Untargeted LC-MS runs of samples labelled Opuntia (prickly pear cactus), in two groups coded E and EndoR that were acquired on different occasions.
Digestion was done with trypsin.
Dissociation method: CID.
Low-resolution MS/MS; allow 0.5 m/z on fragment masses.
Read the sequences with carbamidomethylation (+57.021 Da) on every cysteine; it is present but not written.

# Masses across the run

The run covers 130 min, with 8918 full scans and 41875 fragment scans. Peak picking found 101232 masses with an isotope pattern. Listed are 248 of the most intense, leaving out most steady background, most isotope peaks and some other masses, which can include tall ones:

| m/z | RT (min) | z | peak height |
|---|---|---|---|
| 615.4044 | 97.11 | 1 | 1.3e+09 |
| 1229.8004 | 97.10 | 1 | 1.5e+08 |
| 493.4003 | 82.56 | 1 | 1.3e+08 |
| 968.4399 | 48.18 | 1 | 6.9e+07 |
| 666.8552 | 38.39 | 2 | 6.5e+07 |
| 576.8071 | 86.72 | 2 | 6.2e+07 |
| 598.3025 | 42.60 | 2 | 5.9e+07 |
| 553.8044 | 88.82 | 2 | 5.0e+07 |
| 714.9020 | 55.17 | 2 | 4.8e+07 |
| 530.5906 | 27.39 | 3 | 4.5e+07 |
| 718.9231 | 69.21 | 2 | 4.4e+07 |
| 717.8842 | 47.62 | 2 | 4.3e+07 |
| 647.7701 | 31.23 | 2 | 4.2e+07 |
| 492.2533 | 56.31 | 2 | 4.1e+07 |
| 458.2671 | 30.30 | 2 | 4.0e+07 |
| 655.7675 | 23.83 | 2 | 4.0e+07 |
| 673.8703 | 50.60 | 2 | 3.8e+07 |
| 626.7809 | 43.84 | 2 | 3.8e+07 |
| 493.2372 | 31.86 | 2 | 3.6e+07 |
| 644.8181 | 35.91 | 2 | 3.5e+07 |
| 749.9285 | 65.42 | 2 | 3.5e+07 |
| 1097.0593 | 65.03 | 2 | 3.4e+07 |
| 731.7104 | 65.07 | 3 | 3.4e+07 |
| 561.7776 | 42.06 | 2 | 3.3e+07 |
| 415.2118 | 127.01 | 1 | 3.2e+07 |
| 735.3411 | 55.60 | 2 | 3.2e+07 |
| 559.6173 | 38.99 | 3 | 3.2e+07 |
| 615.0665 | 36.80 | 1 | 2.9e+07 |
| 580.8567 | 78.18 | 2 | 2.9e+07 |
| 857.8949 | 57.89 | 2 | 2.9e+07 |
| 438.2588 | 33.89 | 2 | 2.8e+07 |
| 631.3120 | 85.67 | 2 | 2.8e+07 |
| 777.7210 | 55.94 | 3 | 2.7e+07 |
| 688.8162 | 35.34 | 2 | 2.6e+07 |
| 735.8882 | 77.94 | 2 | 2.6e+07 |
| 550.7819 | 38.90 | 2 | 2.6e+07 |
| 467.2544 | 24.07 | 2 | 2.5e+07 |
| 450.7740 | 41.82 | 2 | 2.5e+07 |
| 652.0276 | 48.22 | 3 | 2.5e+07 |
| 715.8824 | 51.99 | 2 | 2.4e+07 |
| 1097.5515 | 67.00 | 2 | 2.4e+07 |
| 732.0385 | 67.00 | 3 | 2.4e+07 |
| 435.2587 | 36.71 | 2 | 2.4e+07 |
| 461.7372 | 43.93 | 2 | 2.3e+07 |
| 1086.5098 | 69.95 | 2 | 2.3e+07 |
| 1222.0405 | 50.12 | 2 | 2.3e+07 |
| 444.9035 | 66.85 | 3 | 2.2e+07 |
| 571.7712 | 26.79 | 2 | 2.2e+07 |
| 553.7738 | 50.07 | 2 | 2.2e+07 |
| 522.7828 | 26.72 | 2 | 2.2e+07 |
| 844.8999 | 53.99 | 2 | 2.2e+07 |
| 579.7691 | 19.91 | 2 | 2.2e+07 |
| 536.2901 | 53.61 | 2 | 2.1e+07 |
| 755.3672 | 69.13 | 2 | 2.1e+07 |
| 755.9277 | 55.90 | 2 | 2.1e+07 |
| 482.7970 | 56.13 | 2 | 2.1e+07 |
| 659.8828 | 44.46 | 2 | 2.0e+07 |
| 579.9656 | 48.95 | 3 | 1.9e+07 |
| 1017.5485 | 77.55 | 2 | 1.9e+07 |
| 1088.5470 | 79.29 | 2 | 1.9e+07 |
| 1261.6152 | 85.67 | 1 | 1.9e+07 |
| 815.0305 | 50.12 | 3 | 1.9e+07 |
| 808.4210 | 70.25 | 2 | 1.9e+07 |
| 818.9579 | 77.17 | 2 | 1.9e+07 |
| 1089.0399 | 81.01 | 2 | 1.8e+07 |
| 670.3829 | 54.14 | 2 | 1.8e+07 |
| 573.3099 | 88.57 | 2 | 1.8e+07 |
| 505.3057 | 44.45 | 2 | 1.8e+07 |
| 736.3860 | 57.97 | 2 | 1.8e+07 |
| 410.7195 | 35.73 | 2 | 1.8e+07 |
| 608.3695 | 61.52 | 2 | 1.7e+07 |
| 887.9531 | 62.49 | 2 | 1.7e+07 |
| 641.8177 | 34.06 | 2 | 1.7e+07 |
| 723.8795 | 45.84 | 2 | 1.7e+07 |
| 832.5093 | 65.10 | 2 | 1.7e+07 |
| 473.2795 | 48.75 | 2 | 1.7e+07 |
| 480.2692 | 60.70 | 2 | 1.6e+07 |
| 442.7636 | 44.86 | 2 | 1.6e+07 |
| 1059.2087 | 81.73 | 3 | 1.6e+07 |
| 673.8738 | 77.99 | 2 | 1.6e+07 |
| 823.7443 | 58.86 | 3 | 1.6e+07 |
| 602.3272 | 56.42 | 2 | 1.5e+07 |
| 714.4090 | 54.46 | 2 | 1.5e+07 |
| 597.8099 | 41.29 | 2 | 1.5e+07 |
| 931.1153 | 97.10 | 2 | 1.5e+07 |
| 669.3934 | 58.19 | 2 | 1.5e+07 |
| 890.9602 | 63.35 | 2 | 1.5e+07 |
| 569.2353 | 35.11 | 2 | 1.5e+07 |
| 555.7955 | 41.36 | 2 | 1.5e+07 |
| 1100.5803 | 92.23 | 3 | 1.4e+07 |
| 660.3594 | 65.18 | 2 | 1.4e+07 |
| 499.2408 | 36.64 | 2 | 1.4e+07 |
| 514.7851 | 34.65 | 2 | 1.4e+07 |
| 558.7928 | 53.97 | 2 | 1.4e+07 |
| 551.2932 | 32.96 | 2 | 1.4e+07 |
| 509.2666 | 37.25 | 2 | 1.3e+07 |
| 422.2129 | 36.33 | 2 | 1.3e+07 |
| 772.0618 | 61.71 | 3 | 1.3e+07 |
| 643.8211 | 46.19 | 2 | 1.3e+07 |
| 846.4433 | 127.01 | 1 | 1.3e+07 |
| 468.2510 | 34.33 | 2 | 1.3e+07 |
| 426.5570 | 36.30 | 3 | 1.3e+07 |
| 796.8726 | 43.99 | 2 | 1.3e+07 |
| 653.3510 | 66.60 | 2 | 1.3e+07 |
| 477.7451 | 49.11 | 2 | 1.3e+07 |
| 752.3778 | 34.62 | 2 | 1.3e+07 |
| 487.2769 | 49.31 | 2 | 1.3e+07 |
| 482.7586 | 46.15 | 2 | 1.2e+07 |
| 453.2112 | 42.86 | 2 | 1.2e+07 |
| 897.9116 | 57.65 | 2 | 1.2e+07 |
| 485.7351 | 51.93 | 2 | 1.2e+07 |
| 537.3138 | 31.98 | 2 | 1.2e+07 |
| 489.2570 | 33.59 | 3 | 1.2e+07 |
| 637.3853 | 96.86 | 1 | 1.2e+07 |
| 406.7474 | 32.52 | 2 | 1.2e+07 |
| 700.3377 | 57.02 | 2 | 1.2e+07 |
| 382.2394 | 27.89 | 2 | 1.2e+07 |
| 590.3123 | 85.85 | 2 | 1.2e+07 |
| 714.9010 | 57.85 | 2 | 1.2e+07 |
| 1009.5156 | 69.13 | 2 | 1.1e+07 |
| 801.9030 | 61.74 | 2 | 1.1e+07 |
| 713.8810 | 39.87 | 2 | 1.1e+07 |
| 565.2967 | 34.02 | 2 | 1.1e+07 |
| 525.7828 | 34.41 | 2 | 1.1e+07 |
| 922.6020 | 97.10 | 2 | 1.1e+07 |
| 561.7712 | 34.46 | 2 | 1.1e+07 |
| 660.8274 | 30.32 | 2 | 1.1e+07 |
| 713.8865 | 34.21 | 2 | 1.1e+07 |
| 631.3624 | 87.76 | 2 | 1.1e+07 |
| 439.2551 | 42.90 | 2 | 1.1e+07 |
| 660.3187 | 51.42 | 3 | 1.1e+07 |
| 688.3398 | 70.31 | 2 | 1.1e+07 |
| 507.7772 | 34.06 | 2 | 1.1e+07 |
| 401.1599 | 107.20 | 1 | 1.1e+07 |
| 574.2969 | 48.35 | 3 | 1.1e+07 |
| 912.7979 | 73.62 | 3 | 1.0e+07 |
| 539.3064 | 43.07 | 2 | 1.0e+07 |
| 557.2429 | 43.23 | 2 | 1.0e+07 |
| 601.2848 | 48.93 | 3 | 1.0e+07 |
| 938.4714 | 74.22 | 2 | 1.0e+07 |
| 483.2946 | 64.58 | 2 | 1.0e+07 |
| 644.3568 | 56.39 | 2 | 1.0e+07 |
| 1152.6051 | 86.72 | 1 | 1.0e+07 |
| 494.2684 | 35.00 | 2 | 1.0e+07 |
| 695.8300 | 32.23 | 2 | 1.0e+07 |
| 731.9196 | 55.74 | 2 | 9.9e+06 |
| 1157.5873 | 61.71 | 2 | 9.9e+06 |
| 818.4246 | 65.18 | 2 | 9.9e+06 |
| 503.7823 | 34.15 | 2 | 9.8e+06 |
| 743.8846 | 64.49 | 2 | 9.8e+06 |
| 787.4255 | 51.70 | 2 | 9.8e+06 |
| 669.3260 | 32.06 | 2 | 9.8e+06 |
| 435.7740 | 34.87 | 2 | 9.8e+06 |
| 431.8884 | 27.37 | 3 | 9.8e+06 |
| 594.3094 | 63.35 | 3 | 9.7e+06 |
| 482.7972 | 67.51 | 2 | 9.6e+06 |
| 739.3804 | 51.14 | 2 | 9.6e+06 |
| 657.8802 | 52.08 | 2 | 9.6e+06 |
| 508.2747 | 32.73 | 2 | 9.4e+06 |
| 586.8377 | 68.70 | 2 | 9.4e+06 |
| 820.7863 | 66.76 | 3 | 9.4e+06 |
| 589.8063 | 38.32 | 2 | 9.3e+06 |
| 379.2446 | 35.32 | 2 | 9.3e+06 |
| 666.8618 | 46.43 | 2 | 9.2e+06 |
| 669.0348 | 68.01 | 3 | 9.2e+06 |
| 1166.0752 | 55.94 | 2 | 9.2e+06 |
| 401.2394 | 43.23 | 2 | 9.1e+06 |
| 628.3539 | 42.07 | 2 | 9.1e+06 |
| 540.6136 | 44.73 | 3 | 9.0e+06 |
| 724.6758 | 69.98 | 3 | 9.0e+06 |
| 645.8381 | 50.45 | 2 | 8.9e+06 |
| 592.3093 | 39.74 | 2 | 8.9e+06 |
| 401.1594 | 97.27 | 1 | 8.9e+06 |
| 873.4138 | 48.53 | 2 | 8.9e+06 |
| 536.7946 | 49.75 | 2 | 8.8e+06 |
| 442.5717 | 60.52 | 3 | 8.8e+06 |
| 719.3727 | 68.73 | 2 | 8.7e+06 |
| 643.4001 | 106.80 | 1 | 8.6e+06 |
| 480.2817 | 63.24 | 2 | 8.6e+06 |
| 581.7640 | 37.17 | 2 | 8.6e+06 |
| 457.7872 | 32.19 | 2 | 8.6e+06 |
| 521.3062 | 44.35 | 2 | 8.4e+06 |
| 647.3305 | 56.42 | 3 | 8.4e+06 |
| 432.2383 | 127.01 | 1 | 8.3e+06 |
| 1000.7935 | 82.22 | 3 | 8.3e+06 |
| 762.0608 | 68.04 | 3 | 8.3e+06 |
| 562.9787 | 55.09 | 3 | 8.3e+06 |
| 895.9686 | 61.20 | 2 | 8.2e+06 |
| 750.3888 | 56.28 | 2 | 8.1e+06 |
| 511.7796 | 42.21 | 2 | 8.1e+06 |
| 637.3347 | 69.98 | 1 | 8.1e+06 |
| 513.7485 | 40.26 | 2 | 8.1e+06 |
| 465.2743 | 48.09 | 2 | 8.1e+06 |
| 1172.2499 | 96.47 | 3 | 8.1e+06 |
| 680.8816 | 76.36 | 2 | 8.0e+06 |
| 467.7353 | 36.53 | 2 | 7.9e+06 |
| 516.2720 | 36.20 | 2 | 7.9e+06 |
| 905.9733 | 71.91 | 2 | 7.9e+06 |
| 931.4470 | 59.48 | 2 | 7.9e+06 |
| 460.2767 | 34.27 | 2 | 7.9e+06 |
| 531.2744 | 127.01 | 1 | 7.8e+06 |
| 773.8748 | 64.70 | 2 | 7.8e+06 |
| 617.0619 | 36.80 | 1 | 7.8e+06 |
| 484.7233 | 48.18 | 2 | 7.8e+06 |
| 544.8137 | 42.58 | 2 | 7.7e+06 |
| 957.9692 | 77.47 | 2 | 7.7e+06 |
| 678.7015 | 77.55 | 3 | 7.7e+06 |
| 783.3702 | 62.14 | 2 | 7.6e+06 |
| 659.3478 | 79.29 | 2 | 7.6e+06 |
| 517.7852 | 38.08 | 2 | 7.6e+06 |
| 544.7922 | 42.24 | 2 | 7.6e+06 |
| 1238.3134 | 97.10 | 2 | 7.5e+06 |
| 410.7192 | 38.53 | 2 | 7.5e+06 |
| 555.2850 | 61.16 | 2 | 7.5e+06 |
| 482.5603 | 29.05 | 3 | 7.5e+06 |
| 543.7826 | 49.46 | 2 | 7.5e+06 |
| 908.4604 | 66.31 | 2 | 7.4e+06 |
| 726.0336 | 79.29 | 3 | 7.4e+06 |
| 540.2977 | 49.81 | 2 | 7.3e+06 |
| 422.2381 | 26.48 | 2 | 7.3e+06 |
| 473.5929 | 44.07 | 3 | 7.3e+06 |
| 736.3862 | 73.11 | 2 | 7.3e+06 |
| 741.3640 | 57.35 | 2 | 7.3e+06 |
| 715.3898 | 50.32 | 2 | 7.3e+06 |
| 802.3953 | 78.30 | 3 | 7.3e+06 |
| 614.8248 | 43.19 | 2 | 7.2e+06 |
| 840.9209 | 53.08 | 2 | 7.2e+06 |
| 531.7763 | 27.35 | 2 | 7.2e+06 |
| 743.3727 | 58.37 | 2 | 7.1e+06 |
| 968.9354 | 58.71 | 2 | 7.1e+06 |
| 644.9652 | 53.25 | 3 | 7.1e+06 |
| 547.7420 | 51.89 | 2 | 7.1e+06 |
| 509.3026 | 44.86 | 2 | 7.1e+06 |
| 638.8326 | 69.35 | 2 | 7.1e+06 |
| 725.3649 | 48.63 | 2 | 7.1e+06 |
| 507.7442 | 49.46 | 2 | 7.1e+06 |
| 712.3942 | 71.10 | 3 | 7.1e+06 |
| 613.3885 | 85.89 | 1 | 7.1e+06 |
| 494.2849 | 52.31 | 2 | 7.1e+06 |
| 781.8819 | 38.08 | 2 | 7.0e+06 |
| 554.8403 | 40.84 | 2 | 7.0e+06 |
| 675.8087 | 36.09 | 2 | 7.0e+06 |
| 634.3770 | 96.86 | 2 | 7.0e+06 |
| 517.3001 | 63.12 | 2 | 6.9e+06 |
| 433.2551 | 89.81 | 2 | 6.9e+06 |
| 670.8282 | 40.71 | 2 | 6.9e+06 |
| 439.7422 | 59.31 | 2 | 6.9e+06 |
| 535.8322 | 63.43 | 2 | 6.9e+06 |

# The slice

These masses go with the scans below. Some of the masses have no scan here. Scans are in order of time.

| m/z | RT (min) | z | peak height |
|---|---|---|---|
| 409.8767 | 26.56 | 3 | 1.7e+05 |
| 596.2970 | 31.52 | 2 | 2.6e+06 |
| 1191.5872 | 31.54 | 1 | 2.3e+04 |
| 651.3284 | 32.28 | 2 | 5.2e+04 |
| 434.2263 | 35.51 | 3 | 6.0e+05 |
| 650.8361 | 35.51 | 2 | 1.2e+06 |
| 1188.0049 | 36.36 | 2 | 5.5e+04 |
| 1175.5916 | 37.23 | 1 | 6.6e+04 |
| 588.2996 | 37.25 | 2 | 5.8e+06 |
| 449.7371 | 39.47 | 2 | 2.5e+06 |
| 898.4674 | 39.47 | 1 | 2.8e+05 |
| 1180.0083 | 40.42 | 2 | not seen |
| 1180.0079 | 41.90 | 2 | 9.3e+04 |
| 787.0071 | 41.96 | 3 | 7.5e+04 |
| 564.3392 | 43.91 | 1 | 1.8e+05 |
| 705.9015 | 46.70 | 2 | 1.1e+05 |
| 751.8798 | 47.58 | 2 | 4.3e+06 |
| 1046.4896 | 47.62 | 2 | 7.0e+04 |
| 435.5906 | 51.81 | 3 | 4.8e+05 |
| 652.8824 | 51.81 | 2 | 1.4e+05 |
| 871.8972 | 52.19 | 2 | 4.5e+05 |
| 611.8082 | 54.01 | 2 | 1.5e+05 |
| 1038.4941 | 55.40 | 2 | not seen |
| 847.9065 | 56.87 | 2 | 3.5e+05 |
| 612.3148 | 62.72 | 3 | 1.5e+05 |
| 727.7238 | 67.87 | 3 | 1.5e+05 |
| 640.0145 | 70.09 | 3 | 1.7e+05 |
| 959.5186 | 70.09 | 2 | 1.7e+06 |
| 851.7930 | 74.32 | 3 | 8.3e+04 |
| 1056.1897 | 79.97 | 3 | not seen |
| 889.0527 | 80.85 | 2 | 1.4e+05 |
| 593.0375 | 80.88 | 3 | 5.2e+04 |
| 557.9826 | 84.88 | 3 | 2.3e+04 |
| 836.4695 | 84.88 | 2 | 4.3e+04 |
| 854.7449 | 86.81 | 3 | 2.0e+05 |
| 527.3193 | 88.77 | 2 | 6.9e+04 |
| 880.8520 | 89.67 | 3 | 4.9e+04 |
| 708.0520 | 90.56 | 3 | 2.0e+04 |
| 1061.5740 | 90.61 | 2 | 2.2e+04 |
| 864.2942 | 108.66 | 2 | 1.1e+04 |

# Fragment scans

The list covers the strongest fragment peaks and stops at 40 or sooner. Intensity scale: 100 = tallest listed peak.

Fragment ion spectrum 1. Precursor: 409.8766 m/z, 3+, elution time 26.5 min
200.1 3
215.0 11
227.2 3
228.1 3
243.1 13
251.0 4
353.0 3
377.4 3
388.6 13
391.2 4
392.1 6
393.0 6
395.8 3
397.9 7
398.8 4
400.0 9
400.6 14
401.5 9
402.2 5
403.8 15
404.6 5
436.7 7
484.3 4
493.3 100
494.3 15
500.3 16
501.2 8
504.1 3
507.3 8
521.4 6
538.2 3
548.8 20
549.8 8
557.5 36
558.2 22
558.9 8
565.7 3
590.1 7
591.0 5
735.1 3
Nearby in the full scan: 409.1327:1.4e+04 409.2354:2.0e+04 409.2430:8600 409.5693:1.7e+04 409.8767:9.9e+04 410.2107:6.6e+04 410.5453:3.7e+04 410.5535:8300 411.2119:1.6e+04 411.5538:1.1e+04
Peptide candidates: no confident match

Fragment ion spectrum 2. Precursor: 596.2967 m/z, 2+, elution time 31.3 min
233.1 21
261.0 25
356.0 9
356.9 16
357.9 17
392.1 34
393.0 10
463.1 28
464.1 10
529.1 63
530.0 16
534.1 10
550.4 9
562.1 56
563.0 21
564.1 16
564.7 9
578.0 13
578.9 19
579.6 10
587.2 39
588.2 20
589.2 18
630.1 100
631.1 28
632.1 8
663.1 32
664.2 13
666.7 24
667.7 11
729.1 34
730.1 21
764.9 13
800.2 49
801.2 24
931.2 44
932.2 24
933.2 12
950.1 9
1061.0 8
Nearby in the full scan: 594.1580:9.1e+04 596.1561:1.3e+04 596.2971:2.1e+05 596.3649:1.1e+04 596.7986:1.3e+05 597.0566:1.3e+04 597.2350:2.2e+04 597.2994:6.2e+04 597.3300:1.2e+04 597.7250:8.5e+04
Peptide candidates:
  M(+15.99)IMAVTPEQR (0.98)
Peaks accounted for: y4 at 529.1, y5 at 630.1, y6 at 729.1, y7 at 800.2, y8 at 931.2, b2 at 261.0, b3 at 392.1, b4 at 463.1, b5 at 562.1, b6 at 663.1, a2 at 233.1, a5 at 534.1, precursor-H2O²⁺ at 587.2, b3 13C at 393.0, b4 13C at 464.1, y4 13C at 530.0, b5 13C at 563.0, y5 13C at 631.1, b6 13C at 664.2, y6 13C at 730.1, y7 13C at 801.2, y8 13C at 932.2

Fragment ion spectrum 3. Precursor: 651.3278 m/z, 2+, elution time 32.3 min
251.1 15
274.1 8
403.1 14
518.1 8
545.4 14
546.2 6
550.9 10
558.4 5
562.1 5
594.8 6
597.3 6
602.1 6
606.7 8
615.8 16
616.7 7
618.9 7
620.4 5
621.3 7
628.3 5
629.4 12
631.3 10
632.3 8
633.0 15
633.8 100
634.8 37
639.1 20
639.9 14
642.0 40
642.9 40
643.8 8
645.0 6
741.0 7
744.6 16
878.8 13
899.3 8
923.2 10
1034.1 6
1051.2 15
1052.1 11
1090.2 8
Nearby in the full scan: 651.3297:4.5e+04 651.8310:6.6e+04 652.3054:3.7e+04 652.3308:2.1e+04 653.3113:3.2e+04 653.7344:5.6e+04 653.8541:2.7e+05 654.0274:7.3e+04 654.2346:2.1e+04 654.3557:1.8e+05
Peptide candidates:
  HLQEYLN(+0.98)EVR (0.99)
Peaks accounted for: y2 at 274.1, y3 at 403.1, y4 at 518.1, y5 at 631.3, b2 at 251.1, b7 at 899.3, precursor-H2O²⁺ at 642.0

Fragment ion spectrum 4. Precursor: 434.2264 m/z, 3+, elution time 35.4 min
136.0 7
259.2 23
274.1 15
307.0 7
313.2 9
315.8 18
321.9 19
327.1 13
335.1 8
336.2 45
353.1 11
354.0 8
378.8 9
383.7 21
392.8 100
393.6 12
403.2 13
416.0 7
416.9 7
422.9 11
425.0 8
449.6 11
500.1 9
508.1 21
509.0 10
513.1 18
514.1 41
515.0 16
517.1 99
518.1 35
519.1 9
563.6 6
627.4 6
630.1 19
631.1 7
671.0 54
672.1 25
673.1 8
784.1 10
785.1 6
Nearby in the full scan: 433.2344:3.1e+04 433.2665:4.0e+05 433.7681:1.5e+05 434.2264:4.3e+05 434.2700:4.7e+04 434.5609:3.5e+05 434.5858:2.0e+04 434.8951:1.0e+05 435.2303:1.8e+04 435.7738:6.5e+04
Peptide candidates:
  HLQEYLNEVR (0.99)
Peaks accounted for: y2 at 274.1, y3 at 403.2, y4 at 517.1, y4²⁺ at 259.2, y5 at 630.1, y5²⁺ at 315.8, b4 at 508.1, b5 at 671.0, b5²⁺ at 336.2, b6 at 784.1, b6²⁺ at 392.8, b7²⁺ at 449.6, b8²⁺ at 514.1, b9²⁺ at 563.6, y4-NH3 at 500.1, b5-H2O²⁺ at 327.1, b6-H2O²⁺ at 383.7, Imm-Y at 136.0, b4 13C at 509.0, y4 13C at 518.1, y5 13C at 631.1, b5 13C at 672.1, b6 13C at 785.1

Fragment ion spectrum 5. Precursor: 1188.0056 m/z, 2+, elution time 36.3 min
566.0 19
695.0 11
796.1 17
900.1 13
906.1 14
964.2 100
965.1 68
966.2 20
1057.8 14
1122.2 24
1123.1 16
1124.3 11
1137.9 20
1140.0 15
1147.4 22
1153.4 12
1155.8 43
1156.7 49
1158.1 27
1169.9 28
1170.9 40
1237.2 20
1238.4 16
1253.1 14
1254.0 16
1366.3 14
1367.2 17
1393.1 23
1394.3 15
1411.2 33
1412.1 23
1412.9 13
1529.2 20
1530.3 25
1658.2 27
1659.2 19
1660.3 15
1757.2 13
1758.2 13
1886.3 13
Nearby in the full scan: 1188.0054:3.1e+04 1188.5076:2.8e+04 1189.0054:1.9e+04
Peptide candidates:
  M(+15.99)LNDGAVEYEDGTPATESQM(+15.99)GK (0.99)
Peaks accounted for: y5 at 566.0, y6 at 695.0, y7 at 796.1, y9 at 964.2, y11 at 1122.2, y12 at 1237.2, y13 at 1366.3, y14 at 1529.2, y15 at 1658.2, y20²⁺ at 1057.8, b11 at 1253.1, b13 at 1411.2, b13-H2O at 1393.1, y9 13C at 965.1, y11 13C at 1123.1, b13 13C at 1412.1, y15 13C at 1659.2

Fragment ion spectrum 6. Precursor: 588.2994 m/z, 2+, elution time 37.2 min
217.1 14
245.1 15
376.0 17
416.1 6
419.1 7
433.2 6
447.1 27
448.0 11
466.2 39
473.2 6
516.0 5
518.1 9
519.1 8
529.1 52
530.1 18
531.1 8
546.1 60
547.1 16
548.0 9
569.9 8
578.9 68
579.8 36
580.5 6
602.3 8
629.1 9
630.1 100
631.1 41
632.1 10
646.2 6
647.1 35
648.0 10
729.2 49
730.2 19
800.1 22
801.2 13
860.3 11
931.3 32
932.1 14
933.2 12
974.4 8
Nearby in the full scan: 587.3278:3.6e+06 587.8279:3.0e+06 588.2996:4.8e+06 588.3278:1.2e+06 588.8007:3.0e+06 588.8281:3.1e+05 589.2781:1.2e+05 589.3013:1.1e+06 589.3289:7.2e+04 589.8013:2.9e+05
Compared with scan 2, this peptide measures about 15.99 Da lighter. The peaks in common include scan 2's y4, y5, y6, y7 and y8. Moved by the same mass: scan 2's b2 to 245.1, b3 to 376.0, b4 to 447.1, b5 to 546.1, b6 to 647.1.
Peptide candidates:
  MIMAVTPEQR (0.99)
Peaks accounted for: y4 at 529.1, y5 at 630.1, y6 at 729.2, y7 at 800.1, y8 at 931.3, y8²⁺ at 466.2, b2 at 245.1, b3 at 376.0, b4 at 447.1, b5 at 546.1, b6 at 647.1, b6-H2O at 629.1, a2 at 217.1, a4 at 419.1, a5 at 518.1, precursor-H2O²⁺ at 578.9, y4 13C at 530.1, b5 13C at 547.1, y5 13C at 631.1, b6 13C at 648.0, y6 13C at 730.2, y7 13C at 801.2, y8 13C at 932.1

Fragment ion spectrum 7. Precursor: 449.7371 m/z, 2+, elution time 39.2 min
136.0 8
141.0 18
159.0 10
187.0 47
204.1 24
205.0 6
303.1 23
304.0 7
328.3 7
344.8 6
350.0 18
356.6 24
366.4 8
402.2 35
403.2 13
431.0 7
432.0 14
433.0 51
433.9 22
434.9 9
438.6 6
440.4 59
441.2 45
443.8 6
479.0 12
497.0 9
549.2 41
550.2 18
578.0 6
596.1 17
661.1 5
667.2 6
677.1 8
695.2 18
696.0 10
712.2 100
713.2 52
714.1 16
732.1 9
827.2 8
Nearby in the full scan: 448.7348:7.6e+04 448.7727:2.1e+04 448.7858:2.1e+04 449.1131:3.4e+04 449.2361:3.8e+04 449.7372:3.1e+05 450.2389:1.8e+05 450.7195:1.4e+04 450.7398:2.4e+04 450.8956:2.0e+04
Peptide candidates:
  ADYFVVGK (0.99)
Peaks accounted for: y2 at 204.1, y3 at 303.1, y4 at 402.2, y5 at 549.2, y6 at 712.2, y6²⁺ at 356.6, y7 at 827.2, b2 at 187.0, b3 at 350.0, b4 at 497.0, b5 at 596.1, b6 at 695.2, b4-H2O at 479.0, b5-H2O at 578.0, b6-H2O at 677.1, a2 at 159.0, a6 at 667.2, precursor-H2O²⁺ at 440.4, Imm-Y at 136.0, y4 13C at 403.2, y5 13C at 550.2, b6 13C at 696.0, y6 13C at 713.2

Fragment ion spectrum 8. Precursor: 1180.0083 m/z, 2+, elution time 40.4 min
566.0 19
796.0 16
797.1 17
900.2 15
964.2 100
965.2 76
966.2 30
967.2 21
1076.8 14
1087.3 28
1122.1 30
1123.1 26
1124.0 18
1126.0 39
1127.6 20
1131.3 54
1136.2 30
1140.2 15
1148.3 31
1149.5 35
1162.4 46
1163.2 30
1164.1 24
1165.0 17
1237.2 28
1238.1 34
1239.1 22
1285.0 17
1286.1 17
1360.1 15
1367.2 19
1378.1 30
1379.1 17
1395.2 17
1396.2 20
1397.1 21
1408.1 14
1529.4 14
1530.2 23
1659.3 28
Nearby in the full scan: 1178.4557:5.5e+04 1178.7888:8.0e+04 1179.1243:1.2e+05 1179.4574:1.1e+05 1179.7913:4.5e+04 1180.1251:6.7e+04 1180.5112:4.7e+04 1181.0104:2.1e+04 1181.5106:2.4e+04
Relative to scan 5, this peptide measures about 15.99 Da lighter. Shared peaks include that scan's y5, y7, y9 and y14. Shifted by that mass: that scan's b13 to 1395.2.
Peptide candidates:
  MLNDGAVEYEDGTPATESQM(+15.99)GK (0.90)
Peaks accounted for: y5 at 566.0, y7 at 796.0, y9 at 964.2, y14 at 1529.4, b13 at 1395.2, b10 or y11 at 1122.1, b11 or y12 at 1237.2, y9 13C at 965.2

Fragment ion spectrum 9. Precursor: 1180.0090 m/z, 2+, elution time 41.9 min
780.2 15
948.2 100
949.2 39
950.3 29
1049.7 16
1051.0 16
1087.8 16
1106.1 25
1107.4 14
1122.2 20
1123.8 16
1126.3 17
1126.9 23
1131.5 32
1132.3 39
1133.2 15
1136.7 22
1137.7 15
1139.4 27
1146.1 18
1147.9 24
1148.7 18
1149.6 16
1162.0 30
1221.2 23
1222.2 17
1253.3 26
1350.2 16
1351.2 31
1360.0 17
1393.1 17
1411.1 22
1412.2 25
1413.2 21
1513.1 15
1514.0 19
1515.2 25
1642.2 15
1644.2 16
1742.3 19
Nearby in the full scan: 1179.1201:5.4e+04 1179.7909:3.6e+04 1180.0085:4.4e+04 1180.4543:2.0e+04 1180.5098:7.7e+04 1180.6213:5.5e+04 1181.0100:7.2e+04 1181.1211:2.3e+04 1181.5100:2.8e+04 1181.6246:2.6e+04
Relative to scan 5, the neutral mass is about 15.99 Da lighter. Recurring here: scan 5's b11 and b13. Shifted by that mass: that scan's y7 to 780.2, y9 to 948.2, y12 to 1221.2, y13 to 1350.2, y15 to 1642.2.
Peptide candidates:
  M(+15.99)LNDGAVEYEDGTPATESQMGK (0.90)
Peaks accounted for: y7 at 780.2, y9 at 948.2, y12 at 1221.2, y13 at 1350.2, y15 at 1642.2, y20²⁺ at 1049.7, b11 at 1253.3, b13 at 1411.1, b13-H2O at 1393.1, y11 or y21²⁺ at 1106.1, y9 13C at 949.2, y12 13C at 1222.2

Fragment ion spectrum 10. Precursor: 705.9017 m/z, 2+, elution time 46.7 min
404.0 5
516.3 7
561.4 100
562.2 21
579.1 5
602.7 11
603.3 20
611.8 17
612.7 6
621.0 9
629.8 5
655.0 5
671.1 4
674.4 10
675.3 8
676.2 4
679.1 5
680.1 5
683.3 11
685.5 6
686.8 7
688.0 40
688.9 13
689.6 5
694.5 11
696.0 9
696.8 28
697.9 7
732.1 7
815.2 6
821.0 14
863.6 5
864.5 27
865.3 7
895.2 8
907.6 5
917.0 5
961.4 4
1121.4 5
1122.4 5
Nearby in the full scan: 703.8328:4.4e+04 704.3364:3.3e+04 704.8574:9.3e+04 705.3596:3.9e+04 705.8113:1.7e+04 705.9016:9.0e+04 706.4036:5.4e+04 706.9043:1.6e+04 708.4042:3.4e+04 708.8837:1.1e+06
Peptide candidates:
  STTPPIGAAVAIANK (0.30)
Peaks accounted for: y5 at 516.3, y12²⁺ at 561.4, y13²⁺ at 611.8, precursor-H2O²⁺ at 696.8

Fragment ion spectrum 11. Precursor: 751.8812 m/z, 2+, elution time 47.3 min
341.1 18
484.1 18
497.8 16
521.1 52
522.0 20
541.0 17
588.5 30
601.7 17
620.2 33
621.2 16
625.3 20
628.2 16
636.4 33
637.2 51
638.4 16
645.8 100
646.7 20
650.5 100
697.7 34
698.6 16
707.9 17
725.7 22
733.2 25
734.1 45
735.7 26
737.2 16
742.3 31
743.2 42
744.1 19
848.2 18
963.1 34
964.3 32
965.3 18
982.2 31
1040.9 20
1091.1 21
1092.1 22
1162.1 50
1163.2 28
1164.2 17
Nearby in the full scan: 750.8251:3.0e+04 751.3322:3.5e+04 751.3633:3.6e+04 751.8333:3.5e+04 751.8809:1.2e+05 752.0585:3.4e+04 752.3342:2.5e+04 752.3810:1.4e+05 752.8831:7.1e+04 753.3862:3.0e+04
Peptide candidates:
  VLQAQDDLVNEMK (0.99)
Peaks accounted for: y4 at 521.1, y5 at 620.2, y6 at 733.2, y7 at 848.2, y8 at 963.1, y9 at 1091.1, y10 at 1162.1, y11²⁺ at 645.8, b3 at 341.1, b9 at 982.2, y5 13C at 621.2, y10 13C at 1163.2

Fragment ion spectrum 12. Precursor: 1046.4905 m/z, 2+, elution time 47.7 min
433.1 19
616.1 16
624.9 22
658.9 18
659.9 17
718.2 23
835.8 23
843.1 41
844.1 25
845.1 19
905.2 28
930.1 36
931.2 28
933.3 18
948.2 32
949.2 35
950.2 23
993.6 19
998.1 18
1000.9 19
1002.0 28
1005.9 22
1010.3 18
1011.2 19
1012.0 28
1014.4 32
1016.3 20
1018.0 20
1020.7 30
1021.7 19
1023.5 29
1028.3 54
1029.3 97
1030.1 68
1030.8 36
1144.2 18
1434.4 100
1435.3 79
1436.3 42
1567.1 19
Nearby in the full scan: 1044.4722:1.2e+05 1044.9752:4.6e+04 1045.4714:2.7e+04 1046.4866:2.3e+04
Peptide candidates:
  SPVLQYCGGSLSPEM(+15.99)EPPK (0.55)
Peaks accounted for: y7 at 843.1, y8 at 930.1, b8 at 905.2, y7 13C at 844.1

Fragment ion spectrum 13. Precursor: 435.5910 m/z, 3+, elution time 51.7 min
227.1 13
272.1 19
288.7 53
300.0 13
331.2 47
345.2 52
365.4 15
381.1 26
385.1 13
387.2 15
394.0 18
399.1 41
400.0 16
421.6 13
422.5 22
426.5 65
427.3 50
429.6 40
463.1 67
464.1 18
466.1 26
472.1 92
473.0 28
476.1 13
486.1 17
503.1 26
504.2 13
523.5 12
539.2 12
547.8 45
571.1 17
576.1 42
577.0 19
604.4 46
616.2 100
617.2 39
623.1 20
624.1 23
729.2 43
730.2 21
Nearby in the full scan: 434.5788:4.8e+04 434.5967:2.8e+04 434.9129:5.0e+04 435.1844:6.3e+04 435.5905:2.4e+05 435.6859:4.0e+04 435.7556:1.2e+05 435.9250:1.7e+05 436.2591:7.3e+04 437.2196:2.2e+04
Peptide candidates:
  PIDHLLLENLK (0.99)
Peaks accounted for: y4 at 503.1, y5 at 616.2, y6 at 729.2, y7²⁺ at 421.6, y9²⁺ at 547.8, y10²⁺ at 604.4, b4 at 463.1, b5 at 576.1, b5²⁺ at 288.7, b6²⁺ at 345.2, b8²⁺ at 466.1, y4-NH3 at 486.1, y6²⁺ or y9³⁺ at 365.4, precursor-H2O³⁺ at 429.6, b4 13C at 464.1, b5 13C at 577.0, y5 13C at 617.2, y6 13C at 730.2

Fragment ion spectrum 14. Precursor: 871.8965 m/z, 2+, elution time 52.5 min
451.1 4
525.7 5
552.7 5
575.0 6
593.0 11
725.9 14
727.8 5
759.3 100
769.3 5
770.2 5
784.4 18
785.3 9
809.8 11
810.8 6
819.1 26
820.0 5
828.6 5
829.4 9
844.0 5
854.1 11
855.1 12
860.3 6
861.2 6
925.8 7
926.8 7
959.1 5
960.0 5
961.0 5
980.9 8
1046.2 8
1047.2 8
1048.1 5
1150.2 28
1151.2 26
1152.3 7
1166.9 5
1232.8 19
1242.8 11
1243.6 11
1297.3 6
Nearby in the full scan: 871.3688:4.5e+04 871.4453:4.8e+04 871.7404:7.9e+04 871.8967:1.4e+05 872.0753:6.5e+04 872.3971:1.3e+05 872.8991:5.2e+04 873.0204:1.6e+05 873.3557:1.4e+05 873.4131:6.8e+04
Peptide candidates: unidentified

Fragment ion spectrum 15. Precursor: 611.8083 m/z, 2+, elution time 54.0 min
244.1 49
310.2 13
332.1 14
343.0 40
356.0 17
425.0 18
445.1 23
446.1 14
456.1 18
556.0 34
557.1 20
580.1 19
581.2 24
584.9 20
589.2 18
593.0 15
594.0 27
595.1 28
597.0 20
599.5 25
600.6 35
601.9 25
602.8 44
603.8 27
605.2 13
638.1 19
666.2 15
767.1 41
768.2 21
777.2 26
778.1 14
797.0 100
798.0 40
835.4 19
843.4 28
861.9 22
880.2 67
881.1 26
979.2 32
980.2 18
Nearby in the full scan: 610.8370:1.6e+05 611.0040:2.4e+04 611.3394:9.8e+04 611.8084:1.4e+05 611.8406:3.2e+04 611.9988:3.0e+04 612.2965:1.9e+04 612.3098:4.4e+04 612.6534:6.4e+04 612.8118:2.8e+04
Peptide candidates:
  GWVLENVDYK (0.99)
Peaks accounted for: y3 at 425.0, y5 at 638.1, y6 at 767.1, y7 at 880.2, y8 at 979.2, b2 at 244.1, b3 at 343.0, b4 at 456.1, b5 at 584.9, precursor-H2O²⁺ at 602.8, y6 13C at 768.2, y7 13C at 881.1, y8 13C at 980.2

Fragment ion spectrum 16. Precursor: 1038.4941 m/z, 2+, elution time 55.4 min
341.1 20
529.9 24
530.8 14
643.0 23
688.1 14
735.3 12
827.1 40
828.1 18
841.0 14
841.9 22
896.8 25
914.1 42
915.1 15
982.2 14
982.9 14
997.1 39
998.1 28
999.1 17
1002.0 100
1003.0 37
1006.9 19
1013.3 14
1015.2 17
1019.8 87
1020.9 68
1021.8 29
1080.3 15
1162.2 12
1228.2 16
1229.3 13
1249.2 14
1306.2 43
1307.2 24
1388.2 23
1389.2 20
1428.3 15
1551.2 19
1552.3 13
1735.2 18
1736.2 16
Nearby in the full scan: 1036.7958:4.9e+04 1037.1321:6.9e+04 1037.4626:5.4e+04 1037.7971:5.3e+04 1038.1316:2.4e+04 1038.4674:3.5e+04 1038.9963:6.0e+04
Peptide candidates:
  SPVLQYCGGSLSPEMEPPK (0.90)
Peaks accounted for: y3 at 341.1, y7 at 827.1, y8 at 914.1, y12 at 1228.2, y13 at 1388.2, y14 at 1551.2, y16²⁺ at 896.8, b6 at 688.1, b11 at 1162.2, b12 at 1249.2, y7 13C at 828.1, y8 13C at 915.1, y12 13C at 1229.3, y13 13C at 1389.2, y14 13C at 1552.3

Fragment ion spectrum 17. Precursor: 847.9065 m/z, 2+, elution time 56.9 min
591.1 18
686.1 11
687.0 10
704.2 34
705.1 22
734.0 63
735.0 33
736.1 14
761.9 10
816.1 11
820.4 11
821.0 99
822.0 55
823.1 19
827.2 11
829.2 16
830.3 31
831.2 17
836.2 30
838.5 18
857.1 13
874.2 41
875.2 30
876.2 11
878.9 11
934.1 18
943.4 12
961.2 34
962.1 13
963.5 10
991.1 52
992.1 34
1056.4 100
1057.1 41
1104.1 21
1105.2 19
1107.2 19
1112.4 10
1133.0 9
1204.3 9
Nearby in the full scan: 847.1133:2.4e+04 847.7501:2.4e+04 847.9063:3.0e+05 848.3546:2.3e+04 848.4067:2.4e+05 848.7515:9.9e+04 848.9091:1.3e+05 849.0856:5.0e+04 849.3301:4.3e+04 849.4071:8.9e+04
Peptide candidates:
  FDTQVLGLSPEDAM(+15.99)R (0.90)
Peaks accounted for: y6 at 734.0, y7 at 821.0, y8 at 934.1, y9 at 991.1, y10 at 1104.1, b5 at 591.1, b6 at 704.2, b8 at 874.2, b9 at 961.2, b6-H2O at 686.1, b8-NH3 at 857.1, precursor-H2O²⁺ at 838.5, y6 13C at 735.0, y7 13C at 822.0, b9 13C at 962.1, y9 13C at 992.1, y10 13C at 1105.2

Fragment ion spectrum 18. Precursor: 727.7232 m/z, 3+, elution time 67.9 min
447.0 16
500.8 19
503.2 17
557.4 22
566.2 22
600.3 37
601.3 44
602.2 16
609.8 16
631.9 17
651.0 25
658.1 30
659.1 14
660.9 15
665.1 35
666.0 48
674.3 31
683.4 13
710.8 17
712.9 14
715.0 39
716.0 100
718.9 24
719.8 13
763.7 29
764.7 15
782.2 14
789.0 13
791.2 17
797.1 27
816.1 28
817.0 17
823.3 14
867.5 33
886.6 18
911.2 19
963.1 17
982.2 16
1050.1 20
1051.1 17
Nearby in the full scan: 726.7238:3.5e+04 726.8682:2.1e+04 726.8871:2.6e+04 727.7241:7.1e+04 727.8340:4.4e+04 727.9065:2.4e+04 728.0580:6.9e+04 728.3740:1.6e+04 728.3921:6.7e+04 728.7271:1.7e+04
Peptide candidates:
  QLGLEHVQILSFTDPDAVAK (0.85)
Peaks accounted for: y6 at 600.3, y7 at 715.0, y8 at 816.1, y9 at 963.1, y10 at 1050.1, b10²⁺ at 566.2, b11²⁺ at 609.8, b12²⁺ at 683.4, b14²⁺ at 791.2, b18²⁺ at 982.2, b12-H2O²⁺ at 674.3, b14-H2O²⁺ at 782.2, y8 13C at 817.0, y10 13C at 1051.1

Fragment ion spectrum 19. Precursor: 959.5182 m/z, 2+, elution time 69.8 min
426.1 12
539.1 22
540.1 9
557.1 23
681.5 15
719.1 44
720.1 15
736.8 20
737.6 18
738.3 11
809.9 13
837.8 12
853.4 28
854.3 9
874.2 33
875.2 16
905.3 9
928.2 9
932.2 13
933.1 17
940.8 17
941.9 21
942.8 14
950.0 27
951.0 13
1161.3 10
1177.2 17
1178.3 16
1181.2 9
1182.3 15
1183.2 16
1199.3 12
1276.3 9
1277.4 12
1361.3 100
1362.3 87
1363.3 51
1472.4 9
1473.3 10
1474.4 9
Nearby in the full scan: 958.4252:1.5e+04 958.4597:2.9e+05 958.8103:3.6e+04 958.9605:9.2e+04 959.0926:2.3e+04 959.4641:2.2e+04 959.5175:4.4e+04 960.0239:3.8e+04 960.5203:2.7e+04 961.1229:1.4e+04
Peptide candidates:
  VLSGSLPSPFTISQTDLR (0.90)
Peaks accounted for: y6 at 719.1, y8 at 933.1, y10 at 1177.2, y12 at 1361.3, y15²⁺ at 809.9, y16²⁺ at 853.4, b6 at 557.1, b12 at 1199.3, b5-H2O at 426.1, b6-H2O at 539.1, b12-H2O at 1181.2, precursor-H2O²⁺ at 950.0, b6-H2O 13C at 540.1, y6 13C at 720.1, y10 13C at 1178.3, y12 13C at 1362.3

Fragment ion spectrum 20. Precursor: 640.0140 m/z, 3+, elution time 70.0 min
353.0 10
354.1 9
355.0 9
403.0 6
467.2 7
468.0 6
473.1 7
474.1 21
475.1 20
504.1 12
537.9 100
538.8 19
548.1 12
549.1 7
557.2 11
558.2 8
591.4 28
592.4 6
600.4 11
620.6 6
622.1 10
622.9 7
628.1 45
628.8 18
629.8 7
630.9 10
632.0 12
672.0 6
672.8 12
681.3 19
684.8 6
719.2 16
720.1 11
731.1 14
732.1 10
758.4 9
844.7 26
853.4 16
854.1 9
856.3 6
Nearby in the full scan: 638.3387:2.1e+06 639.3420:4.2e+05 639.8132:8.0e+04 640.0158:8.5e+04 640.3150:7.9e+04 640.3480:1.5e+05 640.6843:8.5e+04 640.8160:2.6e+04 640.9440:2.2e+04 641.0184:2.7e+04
The same neutral mass as scan 19, at another charge and at about the same time. Recurring here: scan 19's b6, y6 and y16²⁺.
Peptide candidates:
  VLSGSLPSPFTISQTDLR (0.90)
Peaks accounted for: y3 at 403.0, y4 at 504.1, y5 at 632.0, y6 at 719.2, y8²⁺ at 467.2, y12²⁺ at 681.3, y16²⁺ at 853.4, b6 at 557.2, b12²⁺ at 600.4, b15²⁺ at 758.4

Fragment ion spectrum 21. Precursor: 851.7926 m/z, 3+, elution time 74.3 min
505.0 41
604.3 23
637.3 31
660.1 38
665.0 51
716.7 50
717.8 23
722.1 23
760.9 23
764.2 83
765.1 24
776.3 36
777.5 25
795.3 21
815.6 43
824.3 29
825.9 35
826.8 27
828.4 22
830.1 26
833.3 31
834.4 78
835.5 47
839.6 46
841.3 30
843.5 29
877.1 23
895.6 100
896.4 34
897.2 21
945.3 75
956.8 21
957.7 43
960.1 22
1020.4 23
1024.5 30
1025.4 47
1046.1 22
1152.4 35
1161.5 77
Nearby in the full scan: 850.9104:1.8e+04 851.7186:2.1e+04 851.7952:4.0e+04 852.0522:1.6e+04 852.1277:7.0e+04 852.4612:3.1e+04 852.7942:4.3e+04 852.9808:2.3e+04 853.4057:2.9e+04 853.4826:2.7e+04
Peptide candidates:
  VLLISAGASHSVALLSGNVVCSWGR (0.90)
Peaks accounted for: y4 at 505.0, y5 at 665.0, y6 at 764.2, b14²⁺ at 660.1, b15²⁺ at 716.7, b16²⁺ at 760.9, b19²⁺ at 895.6, b20²⁺ at 945.3, b21²⁺ at 1025.4, b23²⁺ at 1161.5, b13²⁺ or y17-H2O³⁺ at 604.3, y6 13C at 765.1

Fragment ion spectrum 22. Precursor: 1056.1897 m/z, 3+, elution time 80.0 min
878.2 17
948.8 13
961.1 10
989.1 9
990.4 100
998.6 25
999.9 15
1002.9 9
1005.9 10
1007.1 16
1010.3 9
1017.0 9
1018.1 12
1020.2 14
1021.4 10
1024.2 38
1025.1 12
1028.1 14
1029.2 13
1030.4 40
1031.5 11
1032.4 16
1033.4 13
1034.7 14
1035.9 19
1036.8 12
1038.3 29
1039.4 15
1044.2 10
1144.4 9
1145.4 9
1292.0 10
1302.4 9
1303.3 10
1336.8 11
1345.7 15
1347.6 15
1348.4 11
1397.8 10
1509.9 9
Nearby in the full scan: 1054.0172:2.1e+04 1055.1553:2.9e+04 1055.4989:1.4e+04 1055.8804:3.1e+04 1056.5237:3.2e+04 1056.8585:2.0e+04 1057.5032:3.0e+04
Peptide candidates: unknown

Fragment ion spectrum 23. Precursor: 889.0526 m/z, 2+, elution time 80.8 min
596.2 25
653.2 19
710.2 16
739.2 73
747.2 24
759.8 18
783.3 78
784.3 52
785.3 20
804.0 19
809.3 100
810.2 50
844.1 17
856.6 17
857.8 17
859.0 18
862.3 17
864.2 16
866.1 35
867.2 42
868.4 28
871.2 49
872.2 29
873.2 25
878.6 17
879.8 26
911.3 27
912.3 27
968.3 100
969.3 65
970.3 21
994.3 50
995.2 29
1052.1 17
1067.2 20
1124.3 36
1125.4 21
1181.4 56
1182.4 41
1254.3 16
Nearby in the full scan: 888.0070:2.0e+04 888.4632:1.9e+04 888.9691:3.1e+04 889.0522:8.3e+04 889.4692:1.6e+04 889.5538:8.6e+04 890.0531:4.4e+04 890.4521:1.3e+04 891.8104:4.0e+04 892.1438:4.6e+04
Peptide candidates:
  VAILGAAGGVGQPLSLLIK (0.90)
Peaks accounted for: y7 at 783.3, y8 at 911.3, y9 at 968.3, y11 at 1124.3, y12 at 1181.4, y16²⁺ at 747.2, y17²⁺ at 804.0, b7 at 596.2, b8 at 653.2, b9 at 710.2, b10 at 809.3, b11 at 866.1, b12 at 994.3, precursor-H2O²⁺ at 879.8, b10 13C at 810.2, y9 13C at 969.3, b12 13C at 995.2, y11 13C at 1125.4, y12 13C at 1182.4

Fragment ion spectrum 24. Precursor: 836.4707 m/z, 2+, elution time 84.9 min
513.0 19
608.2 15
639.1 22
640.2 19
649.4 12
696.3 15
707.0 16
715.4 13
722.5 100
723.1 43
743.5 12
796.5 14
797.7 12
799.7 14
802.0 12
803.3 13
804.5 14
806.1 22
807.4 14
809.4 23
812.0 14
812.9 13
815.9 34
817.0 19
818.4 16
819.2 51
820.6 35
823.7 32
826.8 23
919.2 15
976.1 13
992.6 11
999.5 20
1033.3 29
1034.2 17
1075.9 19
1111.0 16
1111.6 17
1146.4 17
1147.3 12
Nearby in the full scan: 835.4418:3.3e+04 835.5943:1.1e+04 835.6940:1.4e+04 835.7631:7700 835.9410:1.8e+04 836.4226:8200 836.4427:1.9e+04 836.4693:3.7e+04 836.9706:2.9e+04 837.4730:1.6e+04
Peptide candidates:
  IDPSILGGLVVEFGQK (0.99)
Peaks accounted for: y5 at 608.2, y6 at 707.0, y7 at 806.1, y8 at 919.2, y9 at 976.1, y10 at 1033.3, y11 at 1146.4, y14²⁺ at 722.5, b6 at 639.1, b7 at 696.3, y10 13C at 1034.2, y11 13C at 1147.3

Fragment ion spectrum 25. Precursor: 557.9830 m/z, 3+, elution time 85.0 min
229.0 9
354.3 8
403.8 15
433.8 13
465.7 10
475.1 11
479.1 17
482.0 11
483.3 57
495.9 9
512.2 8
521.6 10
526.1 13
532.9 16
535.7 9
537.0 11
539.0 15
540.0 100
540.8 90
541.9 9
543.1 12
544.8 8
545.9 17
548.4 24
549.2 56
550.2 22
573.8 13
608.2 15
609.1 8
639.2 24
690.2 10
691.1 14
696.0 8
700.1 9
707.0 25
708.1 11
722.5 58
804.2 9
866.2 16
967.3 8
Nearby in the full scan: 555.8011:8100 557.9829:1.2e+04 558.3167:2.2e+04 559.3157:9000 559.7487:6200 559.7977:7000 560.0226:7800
Same neutral mass as scan 24, at another charge and at about the same time. Recurring here: scan 24's b6, b7, y5, y6 and y14²⁺.
Peptide candidates:
  IDPSILGGLVVEFGQK (0.99)
Peaks accounted for: y4 at 479.1, y5 at 608.2, y6 at 707.0, y6²⁺ at 354.3, y7²⁺ at 403.8, y11²⁺ at 573.8, y14²⁺ at 722.5, b2 at 229.0, b5 at 526.1, b6 at 639.2, b7 at 696.0, b9 at 866.2, b9²⁺ at 433.8, b10²⁺ at 483.3, b11²⁺ at 532.9, y6-NH3 or b14-H2O²⁺ at 690.2, y5 13C at 609.1, y6 13C at 708.1

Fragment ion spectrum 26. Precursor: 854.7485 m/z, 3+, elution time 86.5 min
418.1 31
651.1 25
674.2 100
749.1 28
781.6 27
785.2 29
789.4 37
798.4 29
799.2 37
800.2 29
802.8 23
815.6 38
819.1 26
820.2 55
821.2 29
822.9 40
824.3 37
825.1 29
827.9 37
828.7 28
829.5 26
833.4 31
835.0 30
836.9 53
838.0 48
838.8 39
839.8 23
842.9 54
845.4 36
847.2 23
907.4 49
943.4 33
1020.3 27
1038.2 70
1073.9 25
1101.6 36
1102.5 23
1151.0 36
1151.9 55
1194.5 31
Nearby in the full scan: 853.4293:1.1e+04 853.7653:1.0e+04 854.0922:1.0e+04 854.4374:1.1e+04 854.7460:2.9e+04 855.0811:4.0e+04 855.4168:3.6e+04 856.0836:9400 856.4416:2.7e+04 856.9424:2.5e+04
Peptide candidates:
  LYNFISQNSAELQSFAAEMGVSR (0.60)
Peaks accounted for: y4 at 418.1, y8 at 820.2, b14²⁺ at 798.4, b16²⁺ at 907.4, b17²⁺ at 943.4, b20²⁺ at 1101.6, b21²⁺ at 1151.0, b22²⁺ at 1194.5, b14-H2O²⁺ at 789.4, y8 13C at 821.2

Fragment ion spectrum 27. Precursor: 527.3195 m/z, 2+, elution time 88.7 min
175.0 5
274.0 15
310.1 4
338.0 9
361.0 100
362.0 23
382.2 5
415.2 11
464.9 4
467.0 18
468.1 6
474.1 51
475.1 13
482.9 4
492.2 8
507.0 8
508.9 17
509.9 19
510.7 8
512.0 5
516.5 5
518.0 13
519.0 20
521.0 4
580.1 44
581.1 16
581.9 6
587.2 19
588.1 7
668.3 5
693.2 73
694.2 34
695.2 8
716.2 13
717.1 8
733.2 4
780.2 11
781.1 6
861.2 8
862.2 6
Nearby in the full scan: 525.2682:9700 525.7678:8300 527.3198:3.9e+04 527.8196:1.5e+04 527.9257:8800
Peptide candidates:
  (-17.03)-QLIELLSVR (0.99)
Peaks accounted for: y1 at 175.0, y2 at 274.0, y3 at 361.0, y4 at 474.1, y5 at 587.2, y6 at 716.2, y7²⁺ at 415.2, b3 at 338.0, b4 at 467.0, b5 at 580.1, b6 at 693.2, b7 at 780.2, b8-H2O at 861.2, a3 at 310.1, precursor-H2O²⁺ at 518.0, y3 13C at 362.0, b4 13C at 468.1, y4 13C at 475.1, b5 13C at 581.1, y5 13C at 588.1, b6 13C at 694.2, b7 13C at 781.1

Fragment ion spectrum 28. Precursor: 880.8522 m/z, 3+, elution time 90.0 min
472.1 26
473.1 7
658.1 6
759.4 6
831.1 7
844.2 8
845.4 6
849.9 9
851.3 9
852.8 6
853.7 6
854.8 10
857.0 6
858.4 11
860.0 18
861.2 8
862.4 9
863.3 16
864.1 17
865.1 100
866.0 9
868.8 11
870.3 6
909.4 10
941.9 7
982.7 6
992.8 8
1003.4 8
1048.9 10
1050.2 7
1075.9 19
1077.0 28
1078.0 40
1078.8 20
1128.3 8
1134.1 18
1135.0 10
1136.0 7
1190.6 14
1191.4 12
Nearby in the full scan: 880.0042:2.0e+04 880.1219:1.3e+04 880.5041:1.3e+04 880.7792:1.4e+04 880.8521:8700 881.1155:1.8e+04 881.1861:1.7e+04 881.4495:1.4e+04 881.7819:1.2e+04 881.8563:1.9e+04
Peptide candidates:
  FLILGGGSLLAYVSATAPPDVLPIKK (0.90)
Peaks accounted for: y8 at 909.4, y21²⁺ at 1048.9, y22²⁺ at 1078.0, y23²⁺ at 1134.1, y24²⁺ at 1190.6, b7 at 658.1, b9 at 858.4

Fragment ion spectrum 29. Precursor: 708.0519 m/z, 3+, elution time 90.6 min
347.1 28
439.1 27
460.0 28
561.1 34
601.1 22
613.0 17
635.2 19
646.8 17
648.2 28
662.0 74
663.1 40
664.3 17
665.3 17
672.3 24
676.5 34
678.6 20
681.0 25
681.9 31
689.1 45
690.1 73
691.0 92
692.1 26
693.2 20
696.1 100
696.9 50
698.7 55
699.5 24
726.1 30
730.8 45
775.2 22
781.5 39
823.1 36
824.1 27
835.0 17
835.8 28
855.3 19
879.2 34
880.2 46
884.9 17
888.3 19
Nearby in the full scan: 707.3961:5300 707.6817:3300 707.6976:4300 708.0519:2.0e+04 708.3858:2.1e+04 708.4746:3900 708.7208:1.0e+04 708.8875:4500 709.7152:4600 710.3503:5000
Peptide candidates:
  ISLVEALTGYTAQITTLDGR (0.99)
Peaks accounted for: y3 at 347.1, y4 at 460.0, y5 at 561.1, y6 at 662.0, y7 at 775.2, y12²⁺ at 648.2, y13²⁺ at 698.7, y16²⁺ at 855.3, b6 at 613.0, b7 at 726.1, b14²⁺ at 730.8, b15²⁺ at 781.5, b17²⁺ at 888.3, b12-H2O²⁺ at 601.1, b13-H2O²⁺ at 665.3, y6 13C at 663.1

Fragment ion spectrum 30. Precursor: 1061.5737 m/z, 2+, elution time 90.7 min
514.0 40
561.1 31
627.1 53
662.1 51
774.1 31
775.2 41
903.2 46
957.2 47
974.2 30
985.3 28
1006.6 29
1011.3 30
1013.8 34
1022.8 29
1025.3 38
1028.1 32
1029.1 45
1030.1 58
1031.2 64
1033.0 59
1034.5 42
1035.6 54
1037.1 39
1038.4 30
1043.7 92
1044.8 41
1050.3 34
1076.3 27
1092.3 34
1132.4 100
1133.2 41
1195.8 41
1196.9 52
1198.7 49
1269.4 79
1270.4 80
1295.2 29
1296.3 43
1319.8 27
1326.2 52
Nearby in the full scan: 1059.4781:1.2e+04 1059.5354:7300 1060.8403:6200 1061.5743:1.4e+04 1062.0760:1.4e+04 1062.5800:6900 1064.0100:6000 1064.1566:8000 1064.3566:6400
Same neutral mass as scan 29, at another charge and at about the same time. The peaks in common include scan 29's y5, y6 and y7.
Peptide candidates:
  ISLVEALTGYTAQITTLDGR (0.90)
Peaks accounted for: y5 at 561.1, y6 at 662.1, y7 at 775.2, y8 at 903.2, y9 at 974.2, y12 at 1295.2

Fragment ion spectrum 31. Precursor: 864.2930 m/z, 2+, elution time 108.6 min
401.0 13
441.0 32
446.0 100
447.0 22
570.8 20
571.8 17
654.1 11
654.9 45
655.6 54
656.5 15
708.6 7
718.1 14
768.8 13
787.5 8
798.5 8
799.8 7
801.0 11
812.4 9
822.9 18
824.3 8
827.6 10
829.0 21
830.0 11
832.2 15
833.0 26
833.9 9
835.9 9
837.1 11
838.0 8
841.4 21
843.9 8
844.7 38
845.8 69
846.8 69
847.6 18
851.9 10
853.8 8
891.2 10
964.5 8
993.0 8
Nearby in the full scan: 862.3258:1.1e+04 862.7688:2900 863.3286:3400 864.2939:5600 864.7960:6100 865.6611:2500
Peptide candidates: unidentified

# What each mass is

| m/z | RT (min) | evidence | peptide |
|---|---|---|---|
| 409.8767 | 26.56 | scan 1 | no label |
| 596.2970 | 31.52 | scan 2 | M(+15.99)IMAVTPEQR |
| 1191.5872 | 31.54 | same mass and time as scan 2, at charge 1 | M(+15.99)IMAVTPEQR |
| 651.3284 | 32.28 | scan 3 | HLQEYLN(+0.98)EVR |
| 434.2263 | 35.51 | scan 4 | HLQEYLNEVR |
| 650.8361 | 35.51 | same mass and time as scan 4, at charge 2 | HLQEYLNEVR |
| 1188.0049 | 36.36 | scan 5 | M(+15.99)LNDGAVEYEDGTPATESQM(+15.99)GK |
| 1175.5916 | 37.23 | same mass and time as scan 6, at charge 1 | MIMAVTPEQR |
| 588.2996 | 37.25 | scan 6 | MIMAVTPEQR |
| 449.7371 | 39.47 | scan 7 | ADYFVVGK |
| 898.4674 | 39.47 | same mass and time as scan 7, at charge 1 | ADYFVVGK |
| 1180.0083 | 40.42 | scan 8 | MLNDGAVEYEDGTPATESQM(+15.99)GK |
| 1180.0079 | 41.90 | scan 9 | M(+15.99)LNDGAVEYEDGTPATESQMGK |
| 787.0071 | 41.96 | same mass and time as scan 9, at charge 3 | M(+15.99)LNDGAVEYEDGTPATESQMGK |
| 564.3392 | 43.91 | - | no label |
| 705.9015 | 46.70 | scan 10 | STTPPIGAAVAIANK (only a guess) |
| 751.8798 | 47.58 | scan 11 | VLQAQDDLVNEMK |
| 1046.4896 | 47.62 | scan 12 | SPVLQYCGGSLSPEM(+15.99)EPPK (uncertain) |
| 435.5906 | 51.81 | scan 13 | PIDHLLLENLK |
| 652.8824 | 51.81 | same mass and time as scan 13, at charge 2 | PIDHLLLENLK |
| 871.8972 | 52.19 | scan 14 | no label |
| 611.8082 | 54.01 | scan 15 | GWVLENVDYK |
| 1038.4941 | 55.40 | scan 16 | SPVLQYCGGSLSPEMEPPK |
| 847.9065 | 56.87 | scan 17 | FDTQVLGLSPEDAM(+15.99)R |
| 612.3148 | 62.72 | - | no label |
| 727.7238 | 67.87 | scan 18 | QLGLEHVQILSFTDPDAVAK |
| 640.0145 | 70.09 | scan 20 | VLSGSLPSPFTISQTDLR |
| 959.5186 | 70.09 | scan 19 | VLSGSLPSPFTISQTDLR |
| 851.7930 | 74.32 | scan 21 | VLLISAGASHSVALLSGNVVCSWGR |
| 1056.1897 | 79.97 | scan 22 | no label |
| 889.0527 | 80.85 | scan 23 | VAILGAAGGVGQPLSLLIK |
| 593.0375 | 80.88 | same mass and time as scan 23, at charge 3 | VAILGAAGGVGQPLSLLIK |
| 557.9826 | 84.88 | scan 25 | IDPSILGGLVVEFGQK |
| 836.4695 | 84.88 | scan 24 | IDPSILGGLVVEFGQK |
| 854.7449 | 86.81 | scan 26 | LYNFISQNSAELQSFAAEMGVSR (uncertain) |
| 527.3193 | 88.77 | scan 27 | (-17.03)-QLIELLSVR |
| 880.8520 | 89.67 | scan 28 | FLILGGGSLLAYVSATAPPDVLPIKK |
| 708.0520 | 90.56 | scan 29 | ISLVEALTGYTAQITTLDGR |
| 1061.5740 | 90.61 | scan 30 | ISLVEALTGYTAQITTLDGR |
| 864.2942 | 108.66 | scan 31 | no label |